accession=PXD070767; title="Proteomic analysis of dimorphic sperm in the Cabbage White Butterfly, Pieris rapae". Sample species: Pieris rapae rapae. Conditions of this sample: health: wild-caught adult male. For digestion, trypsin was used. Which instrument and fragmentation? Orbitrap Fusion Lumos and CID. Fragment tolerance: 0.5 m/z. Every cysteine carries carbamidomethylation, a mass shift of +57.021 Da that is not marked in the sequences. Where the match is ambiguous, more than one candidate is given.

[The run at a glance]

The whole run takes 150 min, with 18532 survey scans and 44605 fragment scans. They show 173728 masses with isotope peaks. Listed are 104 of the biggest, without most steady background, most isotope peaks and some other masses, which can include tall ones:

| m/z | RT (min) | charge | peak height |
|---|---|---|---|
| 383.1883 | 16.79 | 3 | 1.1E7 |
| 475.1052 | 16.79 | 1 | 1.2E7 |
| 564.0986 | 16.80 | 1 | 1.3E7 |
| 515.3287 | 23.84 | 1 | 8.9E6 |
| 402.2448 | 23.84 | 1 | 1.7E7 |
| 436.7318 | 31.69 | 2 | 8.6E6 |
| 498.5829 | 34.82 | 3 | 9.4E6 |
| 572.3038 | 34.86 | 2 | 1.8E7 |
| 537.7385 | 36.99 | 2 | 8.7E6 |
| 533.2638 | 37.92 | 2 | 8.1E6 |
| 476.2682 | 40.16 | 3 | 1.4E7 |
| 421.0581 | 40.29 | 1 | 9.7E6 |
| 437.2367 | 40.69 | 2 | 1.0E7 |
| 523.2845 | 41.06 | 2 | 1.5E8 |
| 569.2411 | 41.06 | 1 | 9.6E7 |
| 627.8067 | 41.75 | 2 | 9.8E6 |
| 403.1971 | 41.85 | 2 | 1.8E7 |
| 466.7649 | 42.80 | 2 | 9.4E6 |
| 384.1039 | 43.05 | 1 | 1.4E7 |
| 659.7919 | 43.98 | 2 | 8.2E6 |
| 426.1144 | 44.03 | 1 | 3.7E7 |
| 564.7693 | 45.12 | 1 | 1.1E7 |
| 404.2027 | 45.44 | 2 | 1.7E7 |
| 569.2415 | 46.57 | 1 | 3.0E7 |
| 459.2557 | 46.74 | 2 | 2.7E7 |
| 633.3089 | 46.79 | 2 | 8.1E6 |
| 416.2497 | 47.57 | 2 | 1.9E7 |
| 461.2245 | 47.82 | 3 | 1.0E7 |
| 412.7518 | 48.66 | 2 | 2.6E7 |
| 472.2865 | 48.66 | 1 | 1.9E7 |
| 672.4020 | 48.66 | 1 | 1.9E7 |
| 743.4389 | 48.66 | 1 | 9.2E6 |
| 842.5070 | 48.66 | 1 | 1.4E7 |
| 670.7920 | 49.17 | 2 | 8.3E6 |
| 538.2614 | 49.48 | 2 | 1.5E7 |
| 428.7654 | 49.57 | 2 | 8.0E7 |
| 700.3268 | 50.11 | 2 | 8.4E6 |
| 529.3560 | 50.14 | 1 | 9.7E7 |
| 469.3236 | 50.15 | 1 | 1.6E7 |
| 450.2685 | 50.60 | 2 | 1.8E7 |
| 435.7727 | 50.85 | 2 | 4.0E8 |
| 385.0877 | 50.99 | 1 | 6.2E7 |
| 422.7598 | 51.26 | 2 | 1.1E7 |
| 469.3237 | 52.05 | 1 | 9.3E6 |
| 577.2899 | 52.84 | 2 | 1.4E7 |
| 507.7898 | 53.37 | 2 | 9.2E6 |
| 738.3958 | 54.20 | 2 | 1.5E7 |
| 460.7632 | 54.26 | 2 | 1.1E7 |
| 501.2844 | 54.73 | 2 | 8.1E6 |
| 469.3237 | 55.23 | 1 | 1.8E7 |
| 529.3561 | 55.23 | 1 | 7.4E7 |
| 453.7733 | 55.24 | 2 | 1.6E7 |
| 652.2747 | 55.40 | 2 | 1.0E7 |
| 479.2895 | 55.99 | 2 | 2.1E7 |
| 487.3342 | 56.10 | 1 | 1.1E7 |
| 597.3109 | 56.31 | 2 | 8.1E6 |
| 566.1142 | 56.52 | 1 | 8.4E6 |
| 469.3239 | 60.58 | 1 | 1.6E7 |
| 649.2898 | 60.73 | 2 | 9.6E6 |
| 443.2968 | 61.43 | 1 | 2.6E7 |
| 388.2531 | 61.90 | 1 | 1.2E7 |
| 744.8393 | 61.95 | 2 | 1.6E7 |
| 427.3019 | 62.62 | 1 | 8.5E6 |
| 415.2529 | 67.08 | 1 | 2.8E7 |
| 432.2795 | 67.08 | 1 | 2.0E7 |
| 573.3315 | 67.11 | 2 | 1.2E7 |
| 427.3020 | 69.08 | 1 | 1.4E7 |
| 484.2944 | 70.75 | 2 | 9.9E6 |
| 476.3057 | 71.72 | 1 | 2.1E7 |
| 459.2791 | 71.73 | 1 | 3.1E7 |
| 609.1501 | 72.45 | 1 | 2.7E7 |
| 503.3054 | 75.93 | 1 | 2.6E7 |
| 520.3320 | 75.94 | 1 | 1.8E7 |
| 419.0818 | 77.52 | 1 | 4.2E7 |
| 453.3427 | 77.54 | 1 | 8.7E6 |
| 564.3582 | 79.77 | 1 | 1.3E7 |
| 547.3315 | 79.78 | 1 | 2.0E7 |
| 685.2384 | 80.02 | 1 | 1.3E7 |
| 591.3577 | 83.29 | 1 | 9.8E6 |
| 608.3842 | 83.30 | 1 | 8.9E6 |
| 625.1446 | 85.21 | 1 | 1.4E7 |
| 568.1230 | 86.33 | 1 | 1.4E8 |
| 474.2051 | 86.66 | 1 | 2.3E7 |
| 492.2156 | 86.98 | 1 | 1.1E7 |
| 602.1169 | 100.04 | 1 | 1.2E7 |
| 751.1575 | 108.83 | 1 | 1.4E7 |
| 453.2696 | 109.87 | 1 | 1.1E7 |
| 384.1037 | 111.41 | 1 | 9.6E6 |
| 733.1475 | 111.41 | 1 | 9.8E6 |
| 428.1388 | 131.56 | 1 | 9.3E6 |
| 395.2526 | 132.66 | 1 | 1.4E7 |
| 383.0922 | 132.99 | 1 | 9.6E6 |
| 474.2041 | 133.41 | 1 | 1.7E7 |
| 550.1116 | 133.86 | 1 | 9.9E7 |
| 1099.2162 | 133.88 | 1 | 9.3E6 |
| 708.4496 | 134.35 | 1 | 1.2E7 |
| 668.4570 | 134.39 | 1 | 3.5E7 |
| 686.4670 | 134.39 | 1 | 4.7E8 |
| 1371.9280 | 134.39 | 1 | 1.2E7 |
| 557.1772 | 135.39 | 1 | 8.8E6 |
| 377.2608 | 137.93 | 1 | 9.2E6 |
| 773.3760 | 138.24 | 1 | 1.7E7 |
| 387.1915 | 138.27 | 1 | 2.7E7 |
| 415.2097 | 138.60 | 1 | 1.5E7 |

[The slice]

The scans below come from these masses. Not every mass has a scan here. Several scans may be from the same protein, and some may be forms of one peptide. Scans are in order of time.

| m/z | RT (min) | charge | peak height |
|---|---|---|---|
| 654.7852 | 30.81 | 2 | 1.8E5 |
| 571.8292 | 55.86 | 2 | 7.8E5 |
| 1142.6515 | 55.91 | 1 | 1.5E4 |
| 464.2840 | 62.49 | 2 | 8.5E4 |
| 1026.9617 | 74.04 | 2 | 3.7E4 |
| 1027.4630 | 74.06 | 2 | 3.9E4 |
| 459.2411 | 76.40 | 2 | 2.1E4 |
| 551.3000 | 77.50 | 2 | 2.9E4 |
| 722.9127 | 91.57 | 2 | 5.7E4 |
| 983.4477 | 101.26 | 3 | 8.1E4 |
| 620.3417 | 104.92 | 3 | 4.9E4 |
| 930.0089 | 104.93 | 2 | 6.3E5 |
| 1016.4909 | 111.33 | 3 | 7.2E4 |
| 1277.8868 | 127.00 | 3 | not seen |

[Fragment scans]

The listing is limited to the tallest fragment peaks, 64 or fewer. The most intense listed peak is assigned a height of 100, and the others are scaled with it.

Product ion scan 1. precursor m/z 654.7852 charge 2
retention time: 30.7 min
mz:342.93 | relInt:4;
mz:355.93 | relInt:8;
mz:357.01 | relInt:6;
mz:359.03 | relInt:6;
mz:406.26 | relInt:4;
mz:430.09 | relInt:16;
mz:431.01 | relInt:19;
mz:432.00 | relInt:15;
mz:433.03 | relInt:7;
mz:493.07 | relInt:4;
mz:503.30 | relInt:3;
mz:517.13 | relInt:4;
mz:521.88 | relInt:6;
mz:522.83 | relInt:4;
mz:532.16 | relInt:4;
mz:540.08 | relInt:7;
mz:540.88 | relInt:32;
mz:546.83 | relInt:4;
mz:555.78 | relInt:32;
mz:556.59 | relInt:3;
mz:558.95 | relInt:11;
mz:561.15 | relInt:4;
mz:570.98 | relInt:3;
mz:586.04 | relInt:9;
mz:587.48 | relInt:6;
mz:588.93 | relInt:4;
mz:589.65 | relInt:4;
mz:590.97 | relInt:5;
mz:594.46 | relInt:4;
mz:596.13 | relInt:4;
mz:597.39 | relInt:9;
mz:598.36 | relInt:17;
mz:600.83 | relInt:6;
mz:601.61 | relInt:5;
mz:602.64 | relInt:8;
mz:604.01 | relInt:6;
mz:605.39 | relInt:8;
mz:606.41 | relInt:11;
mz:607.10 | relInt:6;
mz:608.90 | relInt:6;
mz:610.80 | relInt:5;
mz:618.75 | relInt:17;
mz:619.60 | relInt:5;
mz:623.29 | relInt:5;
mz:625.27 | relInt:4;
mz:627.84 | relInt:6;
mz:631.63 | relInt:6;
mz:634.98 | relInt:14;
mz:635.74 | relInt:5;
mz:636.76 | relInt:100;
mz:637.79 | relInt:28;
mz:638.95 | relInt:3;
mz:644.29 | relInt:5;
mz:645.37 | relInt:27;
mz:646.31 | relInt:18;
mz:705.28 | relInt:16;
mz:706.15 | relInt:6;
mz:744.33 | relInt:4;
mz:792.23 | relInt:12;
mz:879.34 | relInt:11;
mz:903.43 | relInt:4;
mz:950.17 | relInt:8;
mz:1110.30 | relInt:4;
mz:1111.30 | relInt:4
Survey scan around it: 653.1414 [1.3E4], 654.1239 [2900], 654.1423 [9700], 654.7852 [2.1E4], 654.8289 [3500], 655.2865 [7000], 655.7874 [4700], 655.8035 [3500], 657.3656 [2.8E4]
Ion assignments: 493.07 -> y4, 705.28 -> y6, 792.23 -> y7, 879.34 -> y8, 950.17 -> y9, 1110.30 -> y10, 555.78 -> y10^2, 605.39 -> y11^2, 359.03 -> b3, 430.09 -> b4, 517.13 -> b5, 586.04 -> b6-H2O, 706.15 -> y6+i
Interpretation: VVCASSPDGCTR
Assignment confidence: firm

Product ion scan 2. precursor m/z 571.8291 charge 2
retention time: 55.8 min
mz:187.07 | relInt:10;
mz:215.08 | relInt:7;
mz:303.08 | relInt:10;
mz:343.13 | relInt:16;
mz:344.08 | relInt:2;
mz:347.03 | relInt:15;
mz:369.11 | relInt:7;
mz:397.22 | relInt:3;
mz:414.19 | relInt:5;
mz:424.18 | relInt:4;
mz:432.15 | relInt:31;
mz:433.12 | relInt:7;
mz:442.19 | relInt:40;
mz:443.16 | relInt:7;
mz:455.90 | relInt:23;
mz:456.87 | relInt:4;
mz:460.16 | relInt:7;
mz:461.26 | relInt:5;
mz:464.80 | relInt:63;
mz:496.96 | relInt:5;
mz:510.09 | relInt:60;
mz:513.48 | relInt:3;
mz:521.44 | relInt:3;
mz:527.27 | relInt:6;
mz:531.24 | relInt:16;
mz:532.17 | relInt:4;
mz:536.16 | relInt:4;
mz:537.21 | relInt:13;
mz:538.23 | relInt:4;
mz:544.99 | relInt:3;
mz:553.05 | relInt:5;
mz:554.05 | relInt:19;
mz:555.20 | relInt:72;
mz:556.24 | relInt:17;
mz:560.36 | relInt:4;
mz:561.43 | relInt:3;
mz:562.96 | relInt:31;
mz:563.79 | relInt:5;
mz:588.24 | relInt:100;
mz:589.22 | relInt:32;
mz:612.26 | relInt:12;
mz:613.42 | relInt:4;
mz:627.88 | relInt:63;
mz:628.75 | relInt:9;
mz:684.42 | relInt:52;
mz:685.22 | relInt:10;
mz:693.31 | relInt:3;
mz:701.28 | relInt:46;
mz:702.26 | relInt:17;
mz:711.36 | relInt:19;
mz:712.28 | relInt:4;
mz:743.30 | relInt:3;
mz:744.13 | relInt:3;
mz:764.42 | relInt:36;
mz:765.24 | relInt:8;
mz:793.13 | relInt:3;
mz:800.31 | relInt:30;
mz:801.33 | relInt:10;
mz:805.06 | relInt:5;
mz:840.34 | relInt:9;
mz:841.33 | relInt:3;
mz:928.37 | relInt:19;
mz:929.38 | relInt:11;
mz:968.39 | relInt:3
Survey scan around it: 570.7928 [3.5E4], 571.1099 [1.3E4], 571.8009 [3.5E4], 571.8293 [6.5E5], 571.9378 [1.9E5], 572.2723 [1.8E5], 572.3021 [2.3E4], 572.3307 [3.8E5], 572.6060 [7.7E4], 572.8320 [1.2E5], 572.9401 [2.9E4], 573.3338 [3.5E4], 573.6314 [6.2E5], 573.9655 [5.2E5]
Ion assignments: 303.08 -> y2, 432.15 -> y3, 531.24 -> y4, 588.24 -> y5, 701.28 -> y6, 800.31 -> y7, 928.37 -> y8, 464.80 -> y8^2, 215.08 -> b2, 343.13 -> b3, 442.19 -> b4, 555.20 -> b5, 612.26 -> b6, 711.36 -> b7, 840.34 -> b8, 968.39 -> b9, 455.90 -> y8-H2O^2, 424.18 -> b4-H2O, 537.21 -> b5-H2O, 693.31 -> b7-H2O, 187.07 -> a2, 527.27 -> a5, 562.96 -> precursor-H2O^2, 433.12 -> y3+i, 443.16 -> b4+i, 532.17 -> y4+i, 556.24 -> b5+i, 589.22 -> y5+i, 613.42 -> b6+i, 702.26 -> y6+i, 712.28 -> b7+i, 801.33 -> y7+i, 841.33 -> b8+i, 929.38 -> y8+i
Interpretation: TLQVIGVEQR
Assignment confidence: firm

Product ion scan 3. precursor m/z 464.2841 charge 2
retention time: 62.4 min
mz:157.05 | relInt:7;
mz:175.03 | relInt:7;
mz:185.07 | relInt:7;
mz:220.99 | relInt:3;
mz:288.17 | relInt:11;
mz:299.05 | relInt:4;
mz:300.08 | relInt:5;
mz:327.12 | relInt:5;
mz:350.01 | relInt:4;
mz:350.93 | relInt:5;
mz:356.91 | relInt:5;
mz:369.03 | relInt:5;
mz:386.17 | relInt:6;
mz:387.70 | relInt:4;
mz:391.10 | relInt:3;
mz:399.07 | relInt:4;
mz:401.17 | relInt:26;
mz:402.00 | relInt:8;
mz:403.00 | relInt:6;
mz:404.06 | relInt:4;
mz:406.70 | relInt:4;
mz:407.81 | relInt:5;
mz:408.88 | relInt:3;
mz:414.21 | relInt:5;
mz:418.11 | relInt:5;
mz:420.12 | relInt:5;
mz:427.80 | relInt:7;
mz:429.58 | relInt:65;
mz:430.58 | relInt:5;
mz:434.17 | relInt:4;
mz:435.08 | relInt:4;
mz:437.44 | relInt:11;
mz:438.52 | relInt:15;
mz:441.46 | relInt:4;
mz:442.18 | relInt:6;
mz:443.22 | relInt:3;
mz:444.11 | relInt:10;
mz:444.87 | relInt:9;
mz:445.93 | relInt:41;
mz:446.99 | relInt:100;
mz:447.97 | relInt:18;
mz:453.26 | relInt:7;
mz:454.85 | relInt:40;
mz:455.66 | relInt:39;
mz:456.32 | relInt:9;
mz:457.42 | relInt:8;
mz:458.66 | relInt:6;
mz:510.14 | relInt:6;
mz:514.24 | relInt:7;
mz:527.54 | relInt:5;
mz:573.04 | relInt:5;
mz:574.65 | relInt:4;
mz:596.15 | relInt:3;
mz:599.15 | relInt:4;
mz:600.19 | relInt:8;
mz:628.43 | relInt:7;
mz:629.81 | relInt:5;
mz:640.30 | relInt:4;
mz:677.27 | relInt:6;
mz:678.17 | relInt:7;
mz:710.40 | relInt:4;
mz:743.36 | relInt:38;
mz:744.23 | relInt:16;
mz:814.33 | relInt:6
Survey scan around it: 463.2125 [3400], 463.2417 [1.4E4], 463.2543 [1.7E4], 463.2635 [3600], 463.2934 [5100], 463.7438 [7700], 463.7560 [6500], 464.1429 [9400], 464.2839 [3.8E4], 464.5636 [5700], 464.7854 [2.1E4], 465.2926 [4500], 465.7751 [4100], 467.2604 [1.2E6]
Ion assignments: 175.03 -> y1, 288.17 -> y2, 401.17 -> y3, 514.24 -> y4, 628.43 -> y5, 743.36 -> y6, 814.33 -> y7, 185.07 -> b2, 300.08 -> b3, 414.21 -> b4, 640.30 -> b6, 510.14 -> b5-NH3, 386.17 -> a4, 454.85 -> precursor-H2O^2, 402.00 -> y3+i, 744.23 -> y6+i
Interpretation: LADNLILR
Assignment confidence: firm

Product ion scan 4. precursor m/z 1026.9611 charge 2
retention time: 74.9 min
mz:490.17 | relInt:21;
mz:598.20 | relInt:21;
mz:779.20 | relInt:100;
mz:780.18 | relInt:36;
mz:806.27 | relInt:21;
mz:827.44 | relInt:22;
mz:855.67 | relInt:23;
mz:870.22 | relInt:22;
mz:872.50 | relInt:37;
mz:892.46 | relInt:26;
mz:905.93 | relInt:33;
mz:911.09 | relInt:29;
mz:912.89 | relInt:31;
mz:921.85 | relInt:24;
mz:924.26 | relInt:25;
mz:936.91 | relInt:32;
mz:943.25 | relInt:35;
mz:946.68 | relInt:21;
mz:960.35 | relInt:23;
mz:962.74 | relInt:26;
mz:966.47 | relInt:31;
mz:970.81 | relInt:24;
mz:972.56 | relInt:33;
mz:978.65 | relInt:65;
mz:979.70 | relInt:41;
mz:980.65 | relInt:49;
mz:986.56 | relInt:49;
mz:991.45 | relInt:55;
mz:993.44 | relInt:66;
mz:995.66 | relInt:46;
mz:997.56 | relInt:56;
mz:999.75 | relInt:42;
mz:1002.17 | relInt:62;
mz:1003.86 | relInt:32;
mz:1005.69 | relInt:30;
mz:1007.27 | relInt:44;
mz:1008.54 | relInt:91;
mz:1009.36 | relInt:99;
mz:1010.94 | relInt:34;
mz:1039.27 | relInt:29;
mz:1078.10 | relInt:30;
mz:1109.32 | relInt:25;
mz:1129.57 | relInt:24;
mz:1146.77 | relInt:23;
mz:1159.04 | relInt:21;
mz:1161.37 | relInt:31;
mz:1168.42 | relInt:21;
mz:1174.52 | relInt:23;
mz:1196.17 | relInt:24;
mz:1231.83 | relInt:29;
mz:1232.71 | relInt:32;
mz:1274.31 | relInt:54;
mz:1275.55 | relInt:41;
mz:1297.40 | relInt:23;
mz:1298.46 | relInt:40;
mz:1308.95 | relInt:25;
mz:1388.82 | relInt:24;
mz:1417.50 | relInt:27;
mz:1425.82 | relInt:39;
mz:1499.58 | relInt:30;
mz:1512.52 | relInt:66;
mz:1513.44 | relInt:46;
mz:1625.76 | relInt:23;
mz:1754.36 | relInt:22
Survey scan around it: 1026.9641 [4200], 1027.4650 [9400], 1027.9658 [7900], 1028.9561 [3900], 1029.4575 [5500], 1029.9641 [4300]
Ion assignments: 490.17 -> y4, 779.20 -> y6, 892.46 -> y7, 1039.27 -> y8, 1168.42 -> y9, 1297.40 -> y10, 1512.52 -> y12, 1625.76 -> y13, 870.22 -> y14^2, 962.74 -> y16^2, 1161.37 -> b10, 1417.50 -> b12-NH3, 780.18 -> y6+i, 1513.44 -> y12+i
Interpretation: EANILSQEEFICEEGER
Assignment confidence: firm

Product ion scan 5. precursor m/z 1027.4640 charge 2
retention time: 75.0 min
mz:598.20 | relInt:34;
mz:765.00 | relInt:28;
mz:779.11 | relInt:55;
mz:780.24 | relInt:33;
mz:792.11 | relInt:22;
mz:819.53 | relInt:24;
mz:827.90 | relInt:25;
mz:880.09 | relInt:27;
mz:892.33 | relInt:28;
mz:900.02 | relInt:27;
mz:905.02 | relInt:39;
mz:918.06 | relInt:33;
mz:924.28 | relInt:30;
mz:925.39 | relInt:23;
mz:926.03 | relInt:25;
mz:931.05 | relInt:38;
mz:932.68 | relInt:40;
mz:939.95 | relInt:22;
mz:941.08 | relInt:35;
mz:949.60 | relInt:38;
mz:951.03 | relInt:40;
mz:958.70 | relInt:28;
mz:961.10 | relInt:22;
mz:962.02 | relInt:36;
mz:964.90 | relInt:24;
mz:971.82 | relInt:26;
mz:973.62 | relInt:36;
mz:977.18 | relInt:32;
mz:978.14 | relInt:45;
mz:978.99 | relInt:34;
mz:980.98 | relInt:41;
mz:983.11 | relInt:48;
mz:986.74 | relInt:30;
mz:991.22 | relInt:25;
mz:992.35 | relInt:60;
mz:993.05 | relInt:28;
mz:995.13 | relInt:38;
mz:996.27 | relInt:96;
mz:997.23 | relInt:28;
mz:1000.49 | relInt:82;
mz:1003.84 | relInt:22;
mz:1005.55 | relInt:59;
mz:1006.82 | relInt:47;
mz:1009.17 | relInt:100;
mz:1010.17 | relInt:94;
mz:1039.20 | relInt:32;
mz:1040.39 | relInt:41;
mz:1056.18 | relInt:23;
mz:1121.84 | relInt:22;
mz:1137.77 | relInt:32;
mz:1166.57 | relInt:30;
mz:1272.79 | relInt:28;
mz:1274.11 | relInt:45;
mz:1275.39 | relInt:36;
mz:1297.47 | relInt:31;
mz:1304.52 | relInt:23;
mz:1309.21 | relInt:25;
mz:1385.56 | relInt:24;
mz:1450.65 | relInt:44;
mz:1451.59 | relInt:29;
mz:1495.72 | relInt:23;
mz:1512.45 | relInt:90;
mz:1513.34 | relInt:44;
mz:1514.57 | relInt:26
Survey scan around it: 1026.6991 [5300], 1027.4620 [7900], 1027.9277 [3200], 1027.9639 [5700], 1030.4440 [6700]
Ion assignments: 779.11 -> y6, 892.33 -> y7, 1039.20 -> y8, 1297.47 -> y10, 1512.45 -> y12, 780.24 -> y6+i, 1513.34 -> y12+i
Interpretation: EANILSQEEFICEEGER as its M+1 isotope
Assignment confidence: tentative

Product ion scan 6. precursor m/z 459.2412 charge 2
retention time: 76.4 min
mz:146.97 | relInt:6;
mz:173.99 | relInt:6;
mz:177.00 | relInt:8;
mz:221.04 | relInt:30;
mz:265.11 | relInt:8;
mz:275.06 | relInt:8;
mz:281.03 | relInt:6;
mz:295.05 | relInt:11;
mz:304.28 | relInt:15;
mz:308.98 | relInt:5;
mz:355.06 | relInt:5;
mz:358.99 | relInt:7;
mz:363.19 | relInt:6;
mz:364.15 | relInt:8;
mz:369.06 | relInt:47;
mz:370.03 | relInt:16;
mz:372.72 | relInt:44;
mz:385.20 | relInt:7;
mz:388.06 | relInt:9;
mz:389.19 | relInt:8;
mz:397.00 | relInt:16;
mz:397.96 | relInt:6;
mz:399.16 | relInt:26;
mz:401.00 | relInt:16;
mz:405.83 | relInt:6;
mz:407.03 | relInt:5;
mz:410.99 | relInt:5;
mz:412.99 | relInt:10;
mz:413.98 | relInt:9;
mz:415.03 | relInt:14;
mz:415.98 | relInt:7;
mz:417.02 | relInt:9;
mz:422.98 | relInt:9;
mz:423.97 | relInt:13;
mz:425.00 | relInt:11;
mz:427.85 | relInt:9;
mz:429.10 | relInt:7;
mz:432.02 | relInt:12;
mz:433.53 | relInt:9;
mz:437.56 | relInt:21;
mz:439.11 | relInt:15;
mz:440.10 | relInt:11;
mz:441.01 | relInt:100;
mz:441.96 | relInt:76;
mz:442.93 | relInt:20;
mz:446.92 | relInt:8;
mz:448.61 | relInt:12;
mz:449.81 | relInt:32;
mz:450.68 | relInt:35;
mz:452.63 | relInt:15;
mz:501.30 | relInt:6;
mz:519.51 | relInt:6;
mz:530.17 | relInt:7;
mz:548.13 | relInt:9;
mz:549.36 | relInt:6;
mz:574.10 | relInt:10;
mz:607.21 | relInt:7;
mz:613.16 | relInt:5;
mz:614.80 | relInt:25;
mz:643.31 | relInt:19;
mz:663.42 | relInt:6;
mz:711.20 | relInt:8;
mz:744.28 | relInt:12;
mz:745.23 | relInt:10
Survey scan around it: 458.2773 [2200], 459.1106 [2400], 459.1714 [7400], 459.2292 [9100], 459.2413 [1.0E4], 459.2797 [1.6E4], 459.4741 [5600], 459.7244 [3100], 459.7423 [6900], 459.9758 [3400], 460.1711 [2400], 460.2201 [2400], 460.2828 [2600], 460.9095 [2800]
Ion assignments: 146.97 -> y1, 275.06 -> y2, 388.06 -> y3, 501.30 -> y4, 744.28 -> y6, 372.72 -> y6^2, 173.99 -> b1, 417.02 -> b3, 530.17 -> b4, 643.31 -> b5, 399.16 -> b3-H2O, 450.68 -> precursor-H2O^2
Interpretation: [+42.0106]-MNELLQK
Assignment confidence: tentative

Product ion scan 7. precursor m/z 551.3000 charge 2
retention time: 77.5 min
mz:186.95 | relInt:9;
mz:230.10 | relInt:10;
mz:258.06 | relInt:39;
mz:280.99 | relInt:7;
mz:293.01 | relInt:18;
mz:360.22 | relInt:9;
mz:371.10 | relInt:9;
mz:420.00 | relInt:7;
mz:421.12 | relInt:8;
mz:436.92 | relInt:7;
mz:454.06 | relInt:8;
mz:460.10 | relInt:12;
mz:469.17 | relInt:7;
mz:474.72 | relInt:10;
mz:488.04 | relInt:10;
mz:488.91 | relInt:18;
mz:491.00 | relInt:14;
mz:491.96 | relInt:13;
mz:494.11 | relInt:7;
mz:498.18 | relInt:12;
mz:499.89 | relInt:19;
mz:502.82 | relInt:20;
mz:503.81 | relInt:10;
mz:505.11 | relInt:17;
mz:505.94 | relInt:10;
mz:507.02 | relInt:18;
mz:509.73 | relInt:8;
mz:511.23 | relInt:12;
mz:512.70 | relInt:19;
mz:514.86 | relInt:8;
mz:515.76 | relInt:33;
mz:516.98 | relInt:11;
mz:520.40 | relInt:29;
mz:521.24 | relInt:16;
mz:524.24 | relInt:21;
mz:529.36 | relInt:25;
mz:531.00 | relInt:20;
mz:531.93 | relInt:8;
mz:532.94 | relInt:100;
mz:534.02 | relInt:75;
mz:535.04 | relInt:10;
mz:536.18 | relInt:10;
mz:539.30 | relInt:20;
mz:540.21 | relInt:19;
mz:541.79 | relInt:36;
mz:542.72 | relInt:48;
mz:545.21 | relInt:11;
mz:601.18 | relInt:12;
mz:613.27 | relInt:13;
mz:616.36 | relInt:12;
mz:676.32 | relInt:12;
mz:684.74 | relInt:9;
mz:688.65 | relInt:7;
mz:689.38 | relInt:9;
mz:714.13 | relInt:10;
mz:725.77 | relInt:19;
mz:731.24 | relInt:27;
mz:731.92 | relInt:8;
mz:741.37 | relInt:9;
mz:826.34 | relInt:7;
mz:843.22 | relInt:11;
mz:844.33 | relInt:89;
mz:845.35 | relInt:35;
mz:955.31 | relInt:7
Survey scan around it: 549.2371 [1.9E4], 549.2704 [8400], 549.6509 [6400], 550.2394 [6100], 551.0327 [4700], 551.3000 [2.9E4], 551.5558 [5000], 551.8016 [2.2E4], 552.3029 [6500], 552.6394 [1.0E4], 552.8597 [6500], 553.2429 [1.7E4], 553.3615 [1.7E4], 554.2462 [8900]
Ion assignments: 616.36 -> y5, 731.24 -> y6, 844.33 -> y7, 515.76 -> y8^2, 258.06 -> b2, 371.10 -> b3, 601.18 -> b5, 955.31 -> b8, 826.34 -> y7-H2O, 230.10 -> a2, 845.35 -> y7+i
Interpretation: AWLDDQILK
Assignment confidence: good

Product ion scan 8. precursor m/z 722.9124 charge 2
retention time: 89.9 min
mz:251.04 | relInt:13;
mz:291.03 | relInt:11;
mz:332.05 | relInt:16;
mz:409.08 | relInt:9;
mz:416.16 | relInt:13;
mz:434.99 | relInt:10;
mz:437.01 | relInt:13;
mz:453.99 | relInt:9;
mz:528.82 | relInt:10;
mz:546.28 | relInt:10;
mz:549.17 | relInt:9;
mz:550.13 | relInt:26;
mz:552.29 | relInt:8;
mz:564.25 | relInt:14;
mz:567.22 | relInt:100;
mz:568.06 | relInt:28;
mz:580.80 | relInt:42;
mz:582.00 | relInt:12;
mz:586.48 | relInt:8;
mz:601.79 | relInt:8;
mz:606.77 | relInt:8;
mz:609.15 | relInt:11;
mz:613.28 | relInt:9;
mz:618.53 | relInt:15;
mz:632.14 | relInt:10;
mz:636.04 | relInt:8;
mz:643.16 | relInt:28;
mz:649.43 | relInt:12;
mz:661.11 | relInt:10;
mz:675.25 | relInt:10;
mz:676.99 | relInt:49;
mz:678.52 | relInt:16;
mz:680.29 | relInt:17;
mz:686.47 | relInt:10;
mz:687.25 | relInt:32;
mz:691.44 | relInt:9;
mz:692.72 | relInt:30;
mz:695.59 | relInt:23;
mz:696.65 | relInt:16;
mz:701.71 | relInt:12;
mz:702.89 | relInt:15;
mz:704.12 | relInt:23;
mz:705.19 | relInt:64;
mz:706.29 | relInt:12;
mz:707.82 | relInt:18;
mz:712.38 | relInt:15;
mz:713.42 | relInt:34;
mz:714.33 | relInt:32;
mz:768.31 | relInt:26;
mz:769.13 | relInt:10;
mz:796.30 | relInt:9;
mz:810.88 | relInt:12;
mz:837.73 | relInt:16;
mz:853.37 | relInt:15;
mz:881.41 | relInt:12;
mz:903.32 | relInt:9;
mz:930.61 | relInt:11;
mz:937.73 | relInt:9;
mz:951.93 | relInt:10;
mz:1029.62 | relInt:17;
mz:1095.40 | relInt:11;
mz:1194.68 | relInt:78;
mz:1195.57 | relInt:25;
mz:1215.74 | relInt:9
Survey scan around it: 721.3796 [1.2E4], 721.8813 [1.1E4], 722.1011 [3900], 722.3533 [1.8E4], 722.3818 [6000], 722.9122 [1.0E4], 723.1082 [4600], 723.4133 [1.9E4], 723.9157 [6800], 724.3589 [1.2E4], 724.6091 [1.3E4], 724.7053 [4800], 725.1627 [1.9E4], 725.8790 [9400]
Ion assignments: 768.31 -> y6, 881.41 -> y7, 1095.40 -> y9, 1194.68 -> y10, 251.04 -> b2, 564.25 -> b5, 332.05 -> b3-H2O, 546.28 -> b5-H2O, 713.42 -> precursor-H2O^2, 769.13 -> y6+i, 1195.57 -> y10+i
Interpretation: HIVDVLPIYTFK
Assignment confidence: good

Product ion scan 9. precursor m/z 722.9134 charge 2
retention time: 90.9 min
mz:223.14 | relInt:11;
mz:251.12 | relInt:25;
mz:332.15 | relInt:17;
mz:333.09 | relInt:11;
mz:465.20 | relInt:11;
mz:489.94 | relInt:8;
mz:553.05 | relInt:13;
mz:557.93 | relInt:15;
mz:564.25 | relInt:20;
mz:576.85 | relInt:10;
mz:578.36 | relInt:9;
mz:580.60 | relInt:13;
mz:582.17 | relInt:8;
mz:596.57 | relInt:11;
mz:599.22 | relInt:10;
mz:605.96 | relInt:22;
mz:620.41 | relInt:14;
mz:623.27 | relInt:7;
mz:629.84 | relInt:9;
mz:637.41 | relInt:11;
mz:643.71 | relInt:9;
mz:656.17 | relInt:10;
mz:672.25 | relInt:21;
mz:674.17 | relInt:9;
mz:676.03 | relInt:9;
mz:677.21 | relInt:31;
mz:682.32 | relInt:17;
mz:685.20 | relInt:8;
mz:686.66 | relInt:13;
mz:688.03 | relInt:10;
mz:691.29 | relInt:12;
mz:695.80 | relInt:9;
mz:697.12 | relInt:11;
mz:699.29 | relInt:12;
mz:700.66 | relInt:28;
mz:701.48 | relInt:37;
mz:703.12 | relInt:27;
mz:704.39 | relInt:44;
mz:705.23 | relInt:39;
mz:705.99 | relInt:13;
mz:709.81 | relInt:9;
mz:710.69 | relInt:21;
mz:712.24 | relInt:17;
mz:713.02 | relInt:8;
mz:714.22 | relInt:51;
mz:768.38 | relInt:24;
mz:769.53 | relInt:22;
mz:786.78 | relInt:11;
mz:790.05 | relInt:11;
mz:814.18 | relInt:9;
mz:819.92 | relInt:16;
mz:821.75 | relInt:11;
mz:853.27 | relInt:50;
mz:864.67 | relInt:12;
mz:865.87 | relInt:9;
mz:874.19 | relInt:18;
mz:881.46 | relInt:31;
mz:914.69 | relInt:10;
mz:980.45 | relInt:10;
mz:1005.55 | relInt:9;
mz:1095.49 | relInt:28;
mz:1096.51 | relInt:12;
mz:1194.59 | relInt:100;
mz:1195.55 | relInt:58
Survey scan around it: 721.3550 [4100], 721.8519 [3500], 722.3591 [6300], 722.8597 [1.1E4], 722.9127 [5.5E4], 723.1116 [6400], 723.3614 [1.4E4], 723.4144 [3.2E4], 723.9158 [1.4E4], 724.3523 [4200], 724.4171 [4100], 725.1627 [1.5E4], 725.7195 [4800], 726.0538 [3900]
The same precursor as scan 8. Recurring here: that scan's b2, b5, y6, y7, y9 and y10.
Ion assignments: 768.38 -> y6, 881.46 -> y7, 980.45 -> y8, 1095.49 -> y9, 1194.59 -> y10, 251.12 -> b2, 465.20 -> b4, 564.25 -> b5, 677.21 -> b6, 332.15 -> b3-H2O, 223.14 -> a2, 714.22 -> precursor-H2O^2, 1096.51 -> y9+i, 1195.55 -> y10+i
Interpretation: HIVDVLPIYTFK
Assignment confidence: firm

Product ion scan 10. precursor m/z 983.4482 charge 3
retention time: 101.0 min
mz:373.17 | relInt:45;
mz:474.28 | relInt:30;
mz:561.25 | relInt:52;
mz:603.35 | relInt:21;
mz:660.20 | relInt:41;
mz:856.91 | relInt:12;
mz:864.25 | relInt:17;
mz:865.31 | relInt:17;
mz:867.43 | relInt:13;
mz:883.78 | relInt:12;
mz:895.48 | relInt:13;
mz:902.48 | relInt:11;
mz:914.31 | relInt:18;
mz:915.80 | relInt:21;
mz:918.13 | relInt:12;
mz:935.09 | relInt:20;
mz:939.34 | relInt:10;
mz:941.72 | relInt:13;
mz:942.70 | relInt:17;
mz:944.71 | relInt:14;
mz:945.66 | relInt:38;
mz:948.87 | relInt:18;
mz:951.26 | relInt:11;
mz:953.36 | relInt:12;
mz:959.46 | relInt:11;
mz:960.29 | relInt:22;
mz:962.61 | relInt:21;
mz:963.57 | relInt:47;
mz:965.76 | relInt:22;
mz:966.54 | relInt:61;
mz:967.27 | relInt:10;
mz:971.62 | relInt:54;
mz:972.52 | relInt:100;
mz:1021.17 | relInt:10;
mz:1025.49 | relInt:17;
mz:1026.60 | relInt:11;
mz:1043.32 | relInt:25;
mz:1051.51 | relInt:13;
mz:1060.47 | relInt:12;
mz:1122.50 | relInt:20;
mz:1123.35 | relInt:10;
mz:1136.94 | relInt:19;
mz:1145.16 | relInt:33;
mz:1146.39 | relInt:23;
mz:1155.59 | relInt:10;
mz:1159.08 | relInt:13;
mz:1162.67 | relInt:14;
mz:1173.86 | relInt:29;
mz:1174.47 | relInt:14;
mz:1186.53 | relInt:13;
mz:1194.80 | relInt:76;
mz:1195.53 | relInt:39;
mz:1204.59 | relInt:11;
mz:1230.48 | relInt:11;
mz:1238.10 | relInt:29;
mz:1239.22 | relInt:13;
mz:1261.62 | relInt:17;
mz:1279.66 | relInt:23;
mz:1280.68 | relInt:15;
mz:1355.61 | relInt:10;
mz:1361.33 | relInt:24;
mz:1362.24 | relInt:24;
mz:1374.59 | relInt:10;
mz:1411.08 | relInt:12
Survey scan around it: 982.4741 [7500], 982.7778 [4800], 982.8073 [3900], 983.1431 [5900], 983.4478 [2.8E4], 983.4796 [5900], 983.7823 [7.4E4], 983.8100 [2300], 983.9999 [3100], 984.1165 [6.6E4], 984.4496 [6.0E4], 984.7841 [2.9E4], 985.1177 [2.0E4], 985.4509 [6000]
Ion assignments: 373.17 -> y3, 474.28 -> y4, 561.25 -> y5, 660.20 -> y6, 864.25 -> y8, 856.91 -> y14^2, 914.31 -> y15^2, 1173.86 -> y19^2, 603.35 -> b6, 1145.16 -> b19^2, 1194.80 -> b20^2, 1238.10 -> b21^2, 1279.66 -> y21^2 or b22-H2O^2
Interpretation: TGTMLVNLQYDCIDNWCGFVSTPTR
Assignment confidence: good

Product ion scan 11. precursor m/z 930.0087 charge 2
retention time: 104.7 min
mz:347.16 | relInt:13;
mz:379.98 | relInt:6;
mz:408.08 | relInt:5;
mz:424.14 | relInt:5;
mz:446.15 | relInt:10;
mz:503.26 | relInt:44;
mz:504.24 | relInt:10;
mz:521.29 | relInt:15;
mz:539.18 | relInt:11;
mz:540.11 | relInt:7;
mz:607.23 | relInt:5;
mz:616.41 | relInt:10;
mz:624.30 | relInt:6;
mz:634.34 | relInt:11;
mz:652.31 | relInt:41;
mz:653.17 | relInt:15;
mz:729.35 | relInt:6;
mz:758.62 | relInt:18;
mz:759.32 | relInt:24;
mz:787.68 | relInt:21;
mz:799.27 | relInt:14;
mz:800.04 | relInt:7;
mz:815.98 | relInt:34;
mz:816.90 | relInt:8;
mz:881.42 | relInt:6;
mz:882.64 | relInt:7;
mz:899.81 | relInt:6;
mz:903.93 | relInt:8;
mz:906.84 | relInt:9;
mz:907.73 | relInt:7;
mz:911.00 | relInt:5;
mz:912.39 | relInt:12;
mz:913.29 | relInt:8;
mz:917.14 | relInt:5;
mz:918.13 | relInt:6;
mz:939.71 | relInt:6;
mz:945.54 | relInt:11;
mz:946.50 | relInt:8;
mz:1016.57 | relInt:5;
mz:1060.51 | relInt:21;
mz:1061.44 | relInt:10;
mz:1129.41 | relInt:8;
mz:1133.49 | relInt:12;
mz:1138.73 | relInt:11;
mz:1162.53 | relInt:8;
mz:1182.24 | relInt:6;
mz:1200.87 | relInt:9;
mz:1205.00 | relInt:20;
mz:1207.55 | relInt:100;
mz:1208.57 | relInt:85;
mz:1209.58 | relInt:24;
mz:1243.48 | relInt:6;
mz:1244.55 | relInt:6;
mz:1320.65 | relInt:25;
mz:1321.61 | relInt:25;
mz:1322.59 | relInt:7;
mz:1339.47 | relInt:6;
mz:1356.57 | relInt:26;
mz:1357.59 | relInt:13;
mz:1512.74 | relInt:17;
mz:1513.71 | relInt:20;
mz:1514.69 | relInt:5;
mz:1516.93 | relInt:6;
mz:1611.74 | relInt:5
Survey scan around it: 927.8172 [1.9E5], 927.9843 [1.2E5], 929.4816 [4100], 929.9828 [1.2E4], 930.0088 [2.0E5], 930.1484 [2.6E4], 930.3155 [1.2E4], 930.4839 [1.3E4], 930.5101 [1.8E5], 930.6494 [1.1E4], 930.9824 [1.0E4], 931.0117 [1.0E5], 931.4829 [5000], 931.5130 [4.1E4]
Ion assignments: 347.16 -> y3, 446.15 -> y4, 503.26 -> y5, 616.41 -> y6, 729.35 -> y7, 945.54 -> y9, 1060.51 -> y10, 1207.55 -> y11, 1320.65 -> y12, 1516.93 -> y14, 759.32 -> y14^2, 787.68 -> y15^2, 815.98 -> y16^2, 539.18 -> b6, 652.31 -> b7, 799.27 -> b8, 1243.48 -> b12, 1356.57 -> b13, 1512.74 -> b15, 1611.74 -> b16, 521.29 -> b6-H2O, 634.34 -> b7-H2O, 624.30 -> a7, 504.24 -> y5+i, 653.17 -> b7+i, 946.50 -> y9+i, 1061.44 -> y10+i, 1208.57 -> y11+i, 1321.61 -> y12+i, 1357.59 -> b13+i, 1513.71 -> b15+i
Interpretation: DLGGPVIFDSELIGVVTK
Assignment confidence: firm

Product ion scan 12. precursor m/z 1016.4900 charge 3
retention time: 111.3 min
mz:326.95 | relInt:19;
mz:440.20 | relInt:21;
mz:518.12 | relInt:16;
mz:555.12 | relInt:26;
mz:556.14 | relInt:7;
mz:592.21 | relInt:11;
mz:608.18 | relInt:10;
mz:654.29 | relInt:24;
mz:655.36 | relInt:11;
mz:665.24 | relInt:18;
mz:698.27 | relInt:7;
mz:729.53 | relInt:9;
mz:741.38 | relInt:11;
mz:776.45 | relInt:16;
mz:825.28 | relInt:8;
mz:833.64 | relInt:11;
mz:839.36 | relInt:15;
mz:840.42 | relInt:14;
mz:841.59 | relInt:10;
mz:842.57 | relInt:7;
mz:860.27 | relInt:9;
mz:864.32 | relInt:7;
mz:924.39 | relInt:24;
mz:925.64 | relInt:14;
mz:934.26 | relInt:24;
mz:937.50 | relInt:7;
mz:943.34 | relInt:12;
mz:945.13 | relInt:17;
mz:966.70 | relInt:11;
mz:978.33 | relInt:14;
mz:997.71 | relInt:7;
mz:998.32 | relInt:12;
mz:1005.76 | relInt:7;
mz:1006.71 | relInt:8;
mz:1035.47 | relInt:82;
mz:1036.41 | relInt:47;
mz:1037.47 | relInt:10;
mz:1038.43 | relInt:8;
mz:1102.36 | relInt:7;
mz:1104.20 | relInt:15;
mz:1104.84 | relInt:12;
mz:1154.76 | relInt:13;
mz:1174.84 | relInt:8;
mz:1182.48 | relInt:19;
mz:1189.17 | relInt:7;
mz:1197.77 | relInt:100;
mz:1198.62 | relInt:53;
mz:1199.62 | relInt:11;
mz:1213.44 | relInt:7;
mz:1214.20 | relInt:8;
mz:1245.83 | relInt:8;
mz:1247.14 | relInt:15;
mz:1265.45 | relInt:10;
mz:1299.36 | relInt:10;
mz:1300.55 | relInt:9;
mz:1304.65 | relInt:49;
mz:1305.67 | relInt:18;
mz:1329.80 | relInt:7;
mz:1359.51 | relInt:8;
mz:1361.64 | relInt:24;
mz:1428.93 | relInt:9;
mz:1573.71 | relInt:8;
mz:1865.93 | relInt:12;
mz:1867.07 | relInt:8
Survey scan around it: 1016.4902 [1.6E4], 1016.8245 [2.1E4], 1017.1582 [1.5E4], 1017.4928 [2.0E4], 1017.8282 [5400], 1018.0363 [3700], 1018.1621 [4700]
Ion assignments: 608.18 -> y5, 665.24 -> y6, 839.36 -> y8, 1035.47 -> y10, 518.12 -> y10^2, 1182.48 -> y11, 592.21 -> y11^2, 729.53 -> y13^2, 1197.77 -> y21^2, 1247.14 -> y22^2, 1304.65 -> y23^2, 1361.64 -> y24^2, 326.95 -> b3, 440.20 -> b4, 555.12 -> b5, 654.29 -> b6, 741.38 -> b7, 860.27 -> b15^2, 1006.71 -> b17^2, 1104.84 -> b19^2, 825.28 -> b8-NH3, 1573.71 -> b14-NH3, 924.39 -> b16-H2O^2, 556.14 -> b5+i, 655.36 -> b6+i, 1036.41 -> y10+i
Interpretation: [+42.0106]-ANVLDVSTDDNLQYQFFPVSSGSVQFK
Assignment confidence: firm

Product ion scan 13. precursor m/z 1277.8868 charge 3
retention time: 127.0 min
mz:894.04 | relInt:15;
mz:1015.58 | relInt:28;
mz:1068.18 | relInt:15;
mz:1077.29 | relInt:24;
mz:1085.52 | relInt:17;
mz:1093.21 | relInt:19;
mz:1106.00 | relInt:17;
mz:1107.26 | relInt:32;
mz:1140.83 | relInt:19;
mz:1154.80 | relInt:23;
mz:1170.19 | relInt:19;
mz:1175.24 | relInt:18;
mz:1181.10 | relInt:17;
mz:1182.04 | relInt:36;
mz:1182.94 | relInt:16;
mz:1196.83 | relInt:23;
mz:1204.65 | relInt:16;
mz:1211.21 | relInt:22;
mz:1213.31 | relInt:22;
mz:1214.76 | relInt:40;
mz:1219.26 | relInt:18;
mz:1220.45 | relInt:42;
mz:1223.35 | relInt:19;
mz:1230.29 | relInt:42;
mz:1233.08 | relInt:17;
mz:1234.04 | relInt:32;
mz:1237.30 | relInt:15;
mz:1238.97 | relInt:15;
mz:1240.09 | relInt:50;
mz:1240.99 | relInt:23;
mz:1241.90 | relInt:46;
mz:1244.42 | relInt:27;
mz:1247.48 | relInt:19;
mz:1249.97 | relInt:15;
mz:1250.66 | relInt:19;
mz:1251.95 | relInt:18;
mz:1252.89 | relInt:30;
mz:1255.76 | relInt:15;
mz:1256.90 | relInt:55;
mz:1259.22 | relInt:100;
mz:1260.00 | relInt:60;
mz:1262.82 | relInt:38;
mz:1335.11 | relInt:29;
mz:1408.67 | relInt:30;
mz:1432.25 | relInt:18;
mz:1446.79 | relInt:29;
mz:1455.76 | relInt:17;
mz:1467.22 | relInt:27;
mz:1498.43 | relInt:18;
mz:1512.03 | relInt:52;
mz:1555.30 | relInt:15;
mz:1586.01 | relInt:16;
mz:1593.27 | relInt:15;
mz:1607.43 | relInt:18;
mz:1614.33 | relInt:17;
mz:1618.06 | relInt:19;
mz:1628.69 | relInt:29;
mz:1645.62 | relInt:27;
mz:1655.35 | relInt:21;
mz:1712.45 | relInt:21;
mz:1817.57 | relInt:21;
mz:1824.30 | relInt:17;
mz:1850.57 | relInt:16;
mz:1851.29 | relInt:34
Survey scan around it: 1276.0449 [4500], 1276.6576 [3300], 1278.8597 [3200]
Ion assignments: -
Interpretation: unassigned

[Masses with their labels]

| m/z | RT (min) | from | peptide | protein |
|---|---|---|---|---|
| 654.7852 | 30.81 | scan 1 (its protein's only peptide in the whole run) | VVCASSPDGCTR | Uncharacterized protein (A0A9P0TAE0) (rests on one peptide) |
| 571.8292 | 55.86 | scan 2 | TLQVIGVEQR | Peptidase S1 domain-containing protein (A0A821N8W3) |
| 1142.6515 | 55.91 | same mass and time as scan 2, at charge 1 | TLQVIGVEQR | Peptidase S1 domain-containing protein (A0A821N8W3) |
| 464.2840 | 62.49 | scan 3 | LADNLILR | Delta-1-pyrroline-5-carboxylate synthase (A0A9P0TM20) |
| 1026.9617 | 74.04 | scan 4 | EANILSQEEFICEEGER | Seminal fluid protein HACP030 (A0A821MYR3) |
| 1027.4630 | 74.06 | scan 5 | EANILSQEEFICEEGER as its M+1 isotope (uncertain) | Seminal fluid protein HACP030 (A0A821MYR3), if the peptide is right |
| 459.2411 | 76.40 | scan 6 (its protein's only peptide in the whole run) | [+42.0106]-MNELLQK (only a guess) | RIIa domain-containing protein (A0A9P0T565), if the peptide is right (rests on one peptide) |
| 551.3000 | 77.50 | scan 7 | AWLDDQILK | Peptidase S1 domain-containing protein (A0A821N8W3) |
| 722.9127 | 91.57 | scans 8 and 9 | HIVDVLPIYTFK | Peptidase S1 domain-containing protein (A0A821N8W3) |
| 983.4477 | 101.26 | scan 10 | TGTMLVNLQYDCIDNWCGFVSTPTR | Seminal fluid protein HACP030 (A0A821MYR3) |
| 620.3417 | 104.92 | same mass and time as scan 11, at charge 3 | DLGGPVIFDSELIGVVTK | Peptidase S1 domain-containing protein (A0A821N8W3) |
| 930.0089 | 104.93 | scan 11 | DLGGPVIFDSELIGVVTK | Peptidase S1 domain-containing protein (A0A821N8W3) |
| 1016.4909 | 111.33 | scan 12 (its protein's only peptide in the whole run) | [+42.0106]-ANVLDVSTDDNLQYQFFPVSSGSVQFK | Farnesoic acid O-methyl transferase domain-containing protein (A0A9P0THP6) (rests on one peptide) |
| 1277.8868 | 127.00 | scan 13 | not assigned | - |

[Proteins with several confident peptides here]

- Scans 2, 7, 8, 9 and 11: 4 peptides of Peptidase S1 domain-containing protein (PMACD_LOCUS2484, A0A821N8W3, Pieris macdunnoughi). These scans cover residues 201-210, 234-251 and 269-289 of its 340 residues.
- Scans 4 and 10: 2 peptides of Seminal fluid protein HACP030 (PMACD_LOCUS2189, A0A821MYR3, Pieris macdunnoughi). These scans cover residues 158-174 and 204-228 of its 271 residues. Scan 5 may belong here too.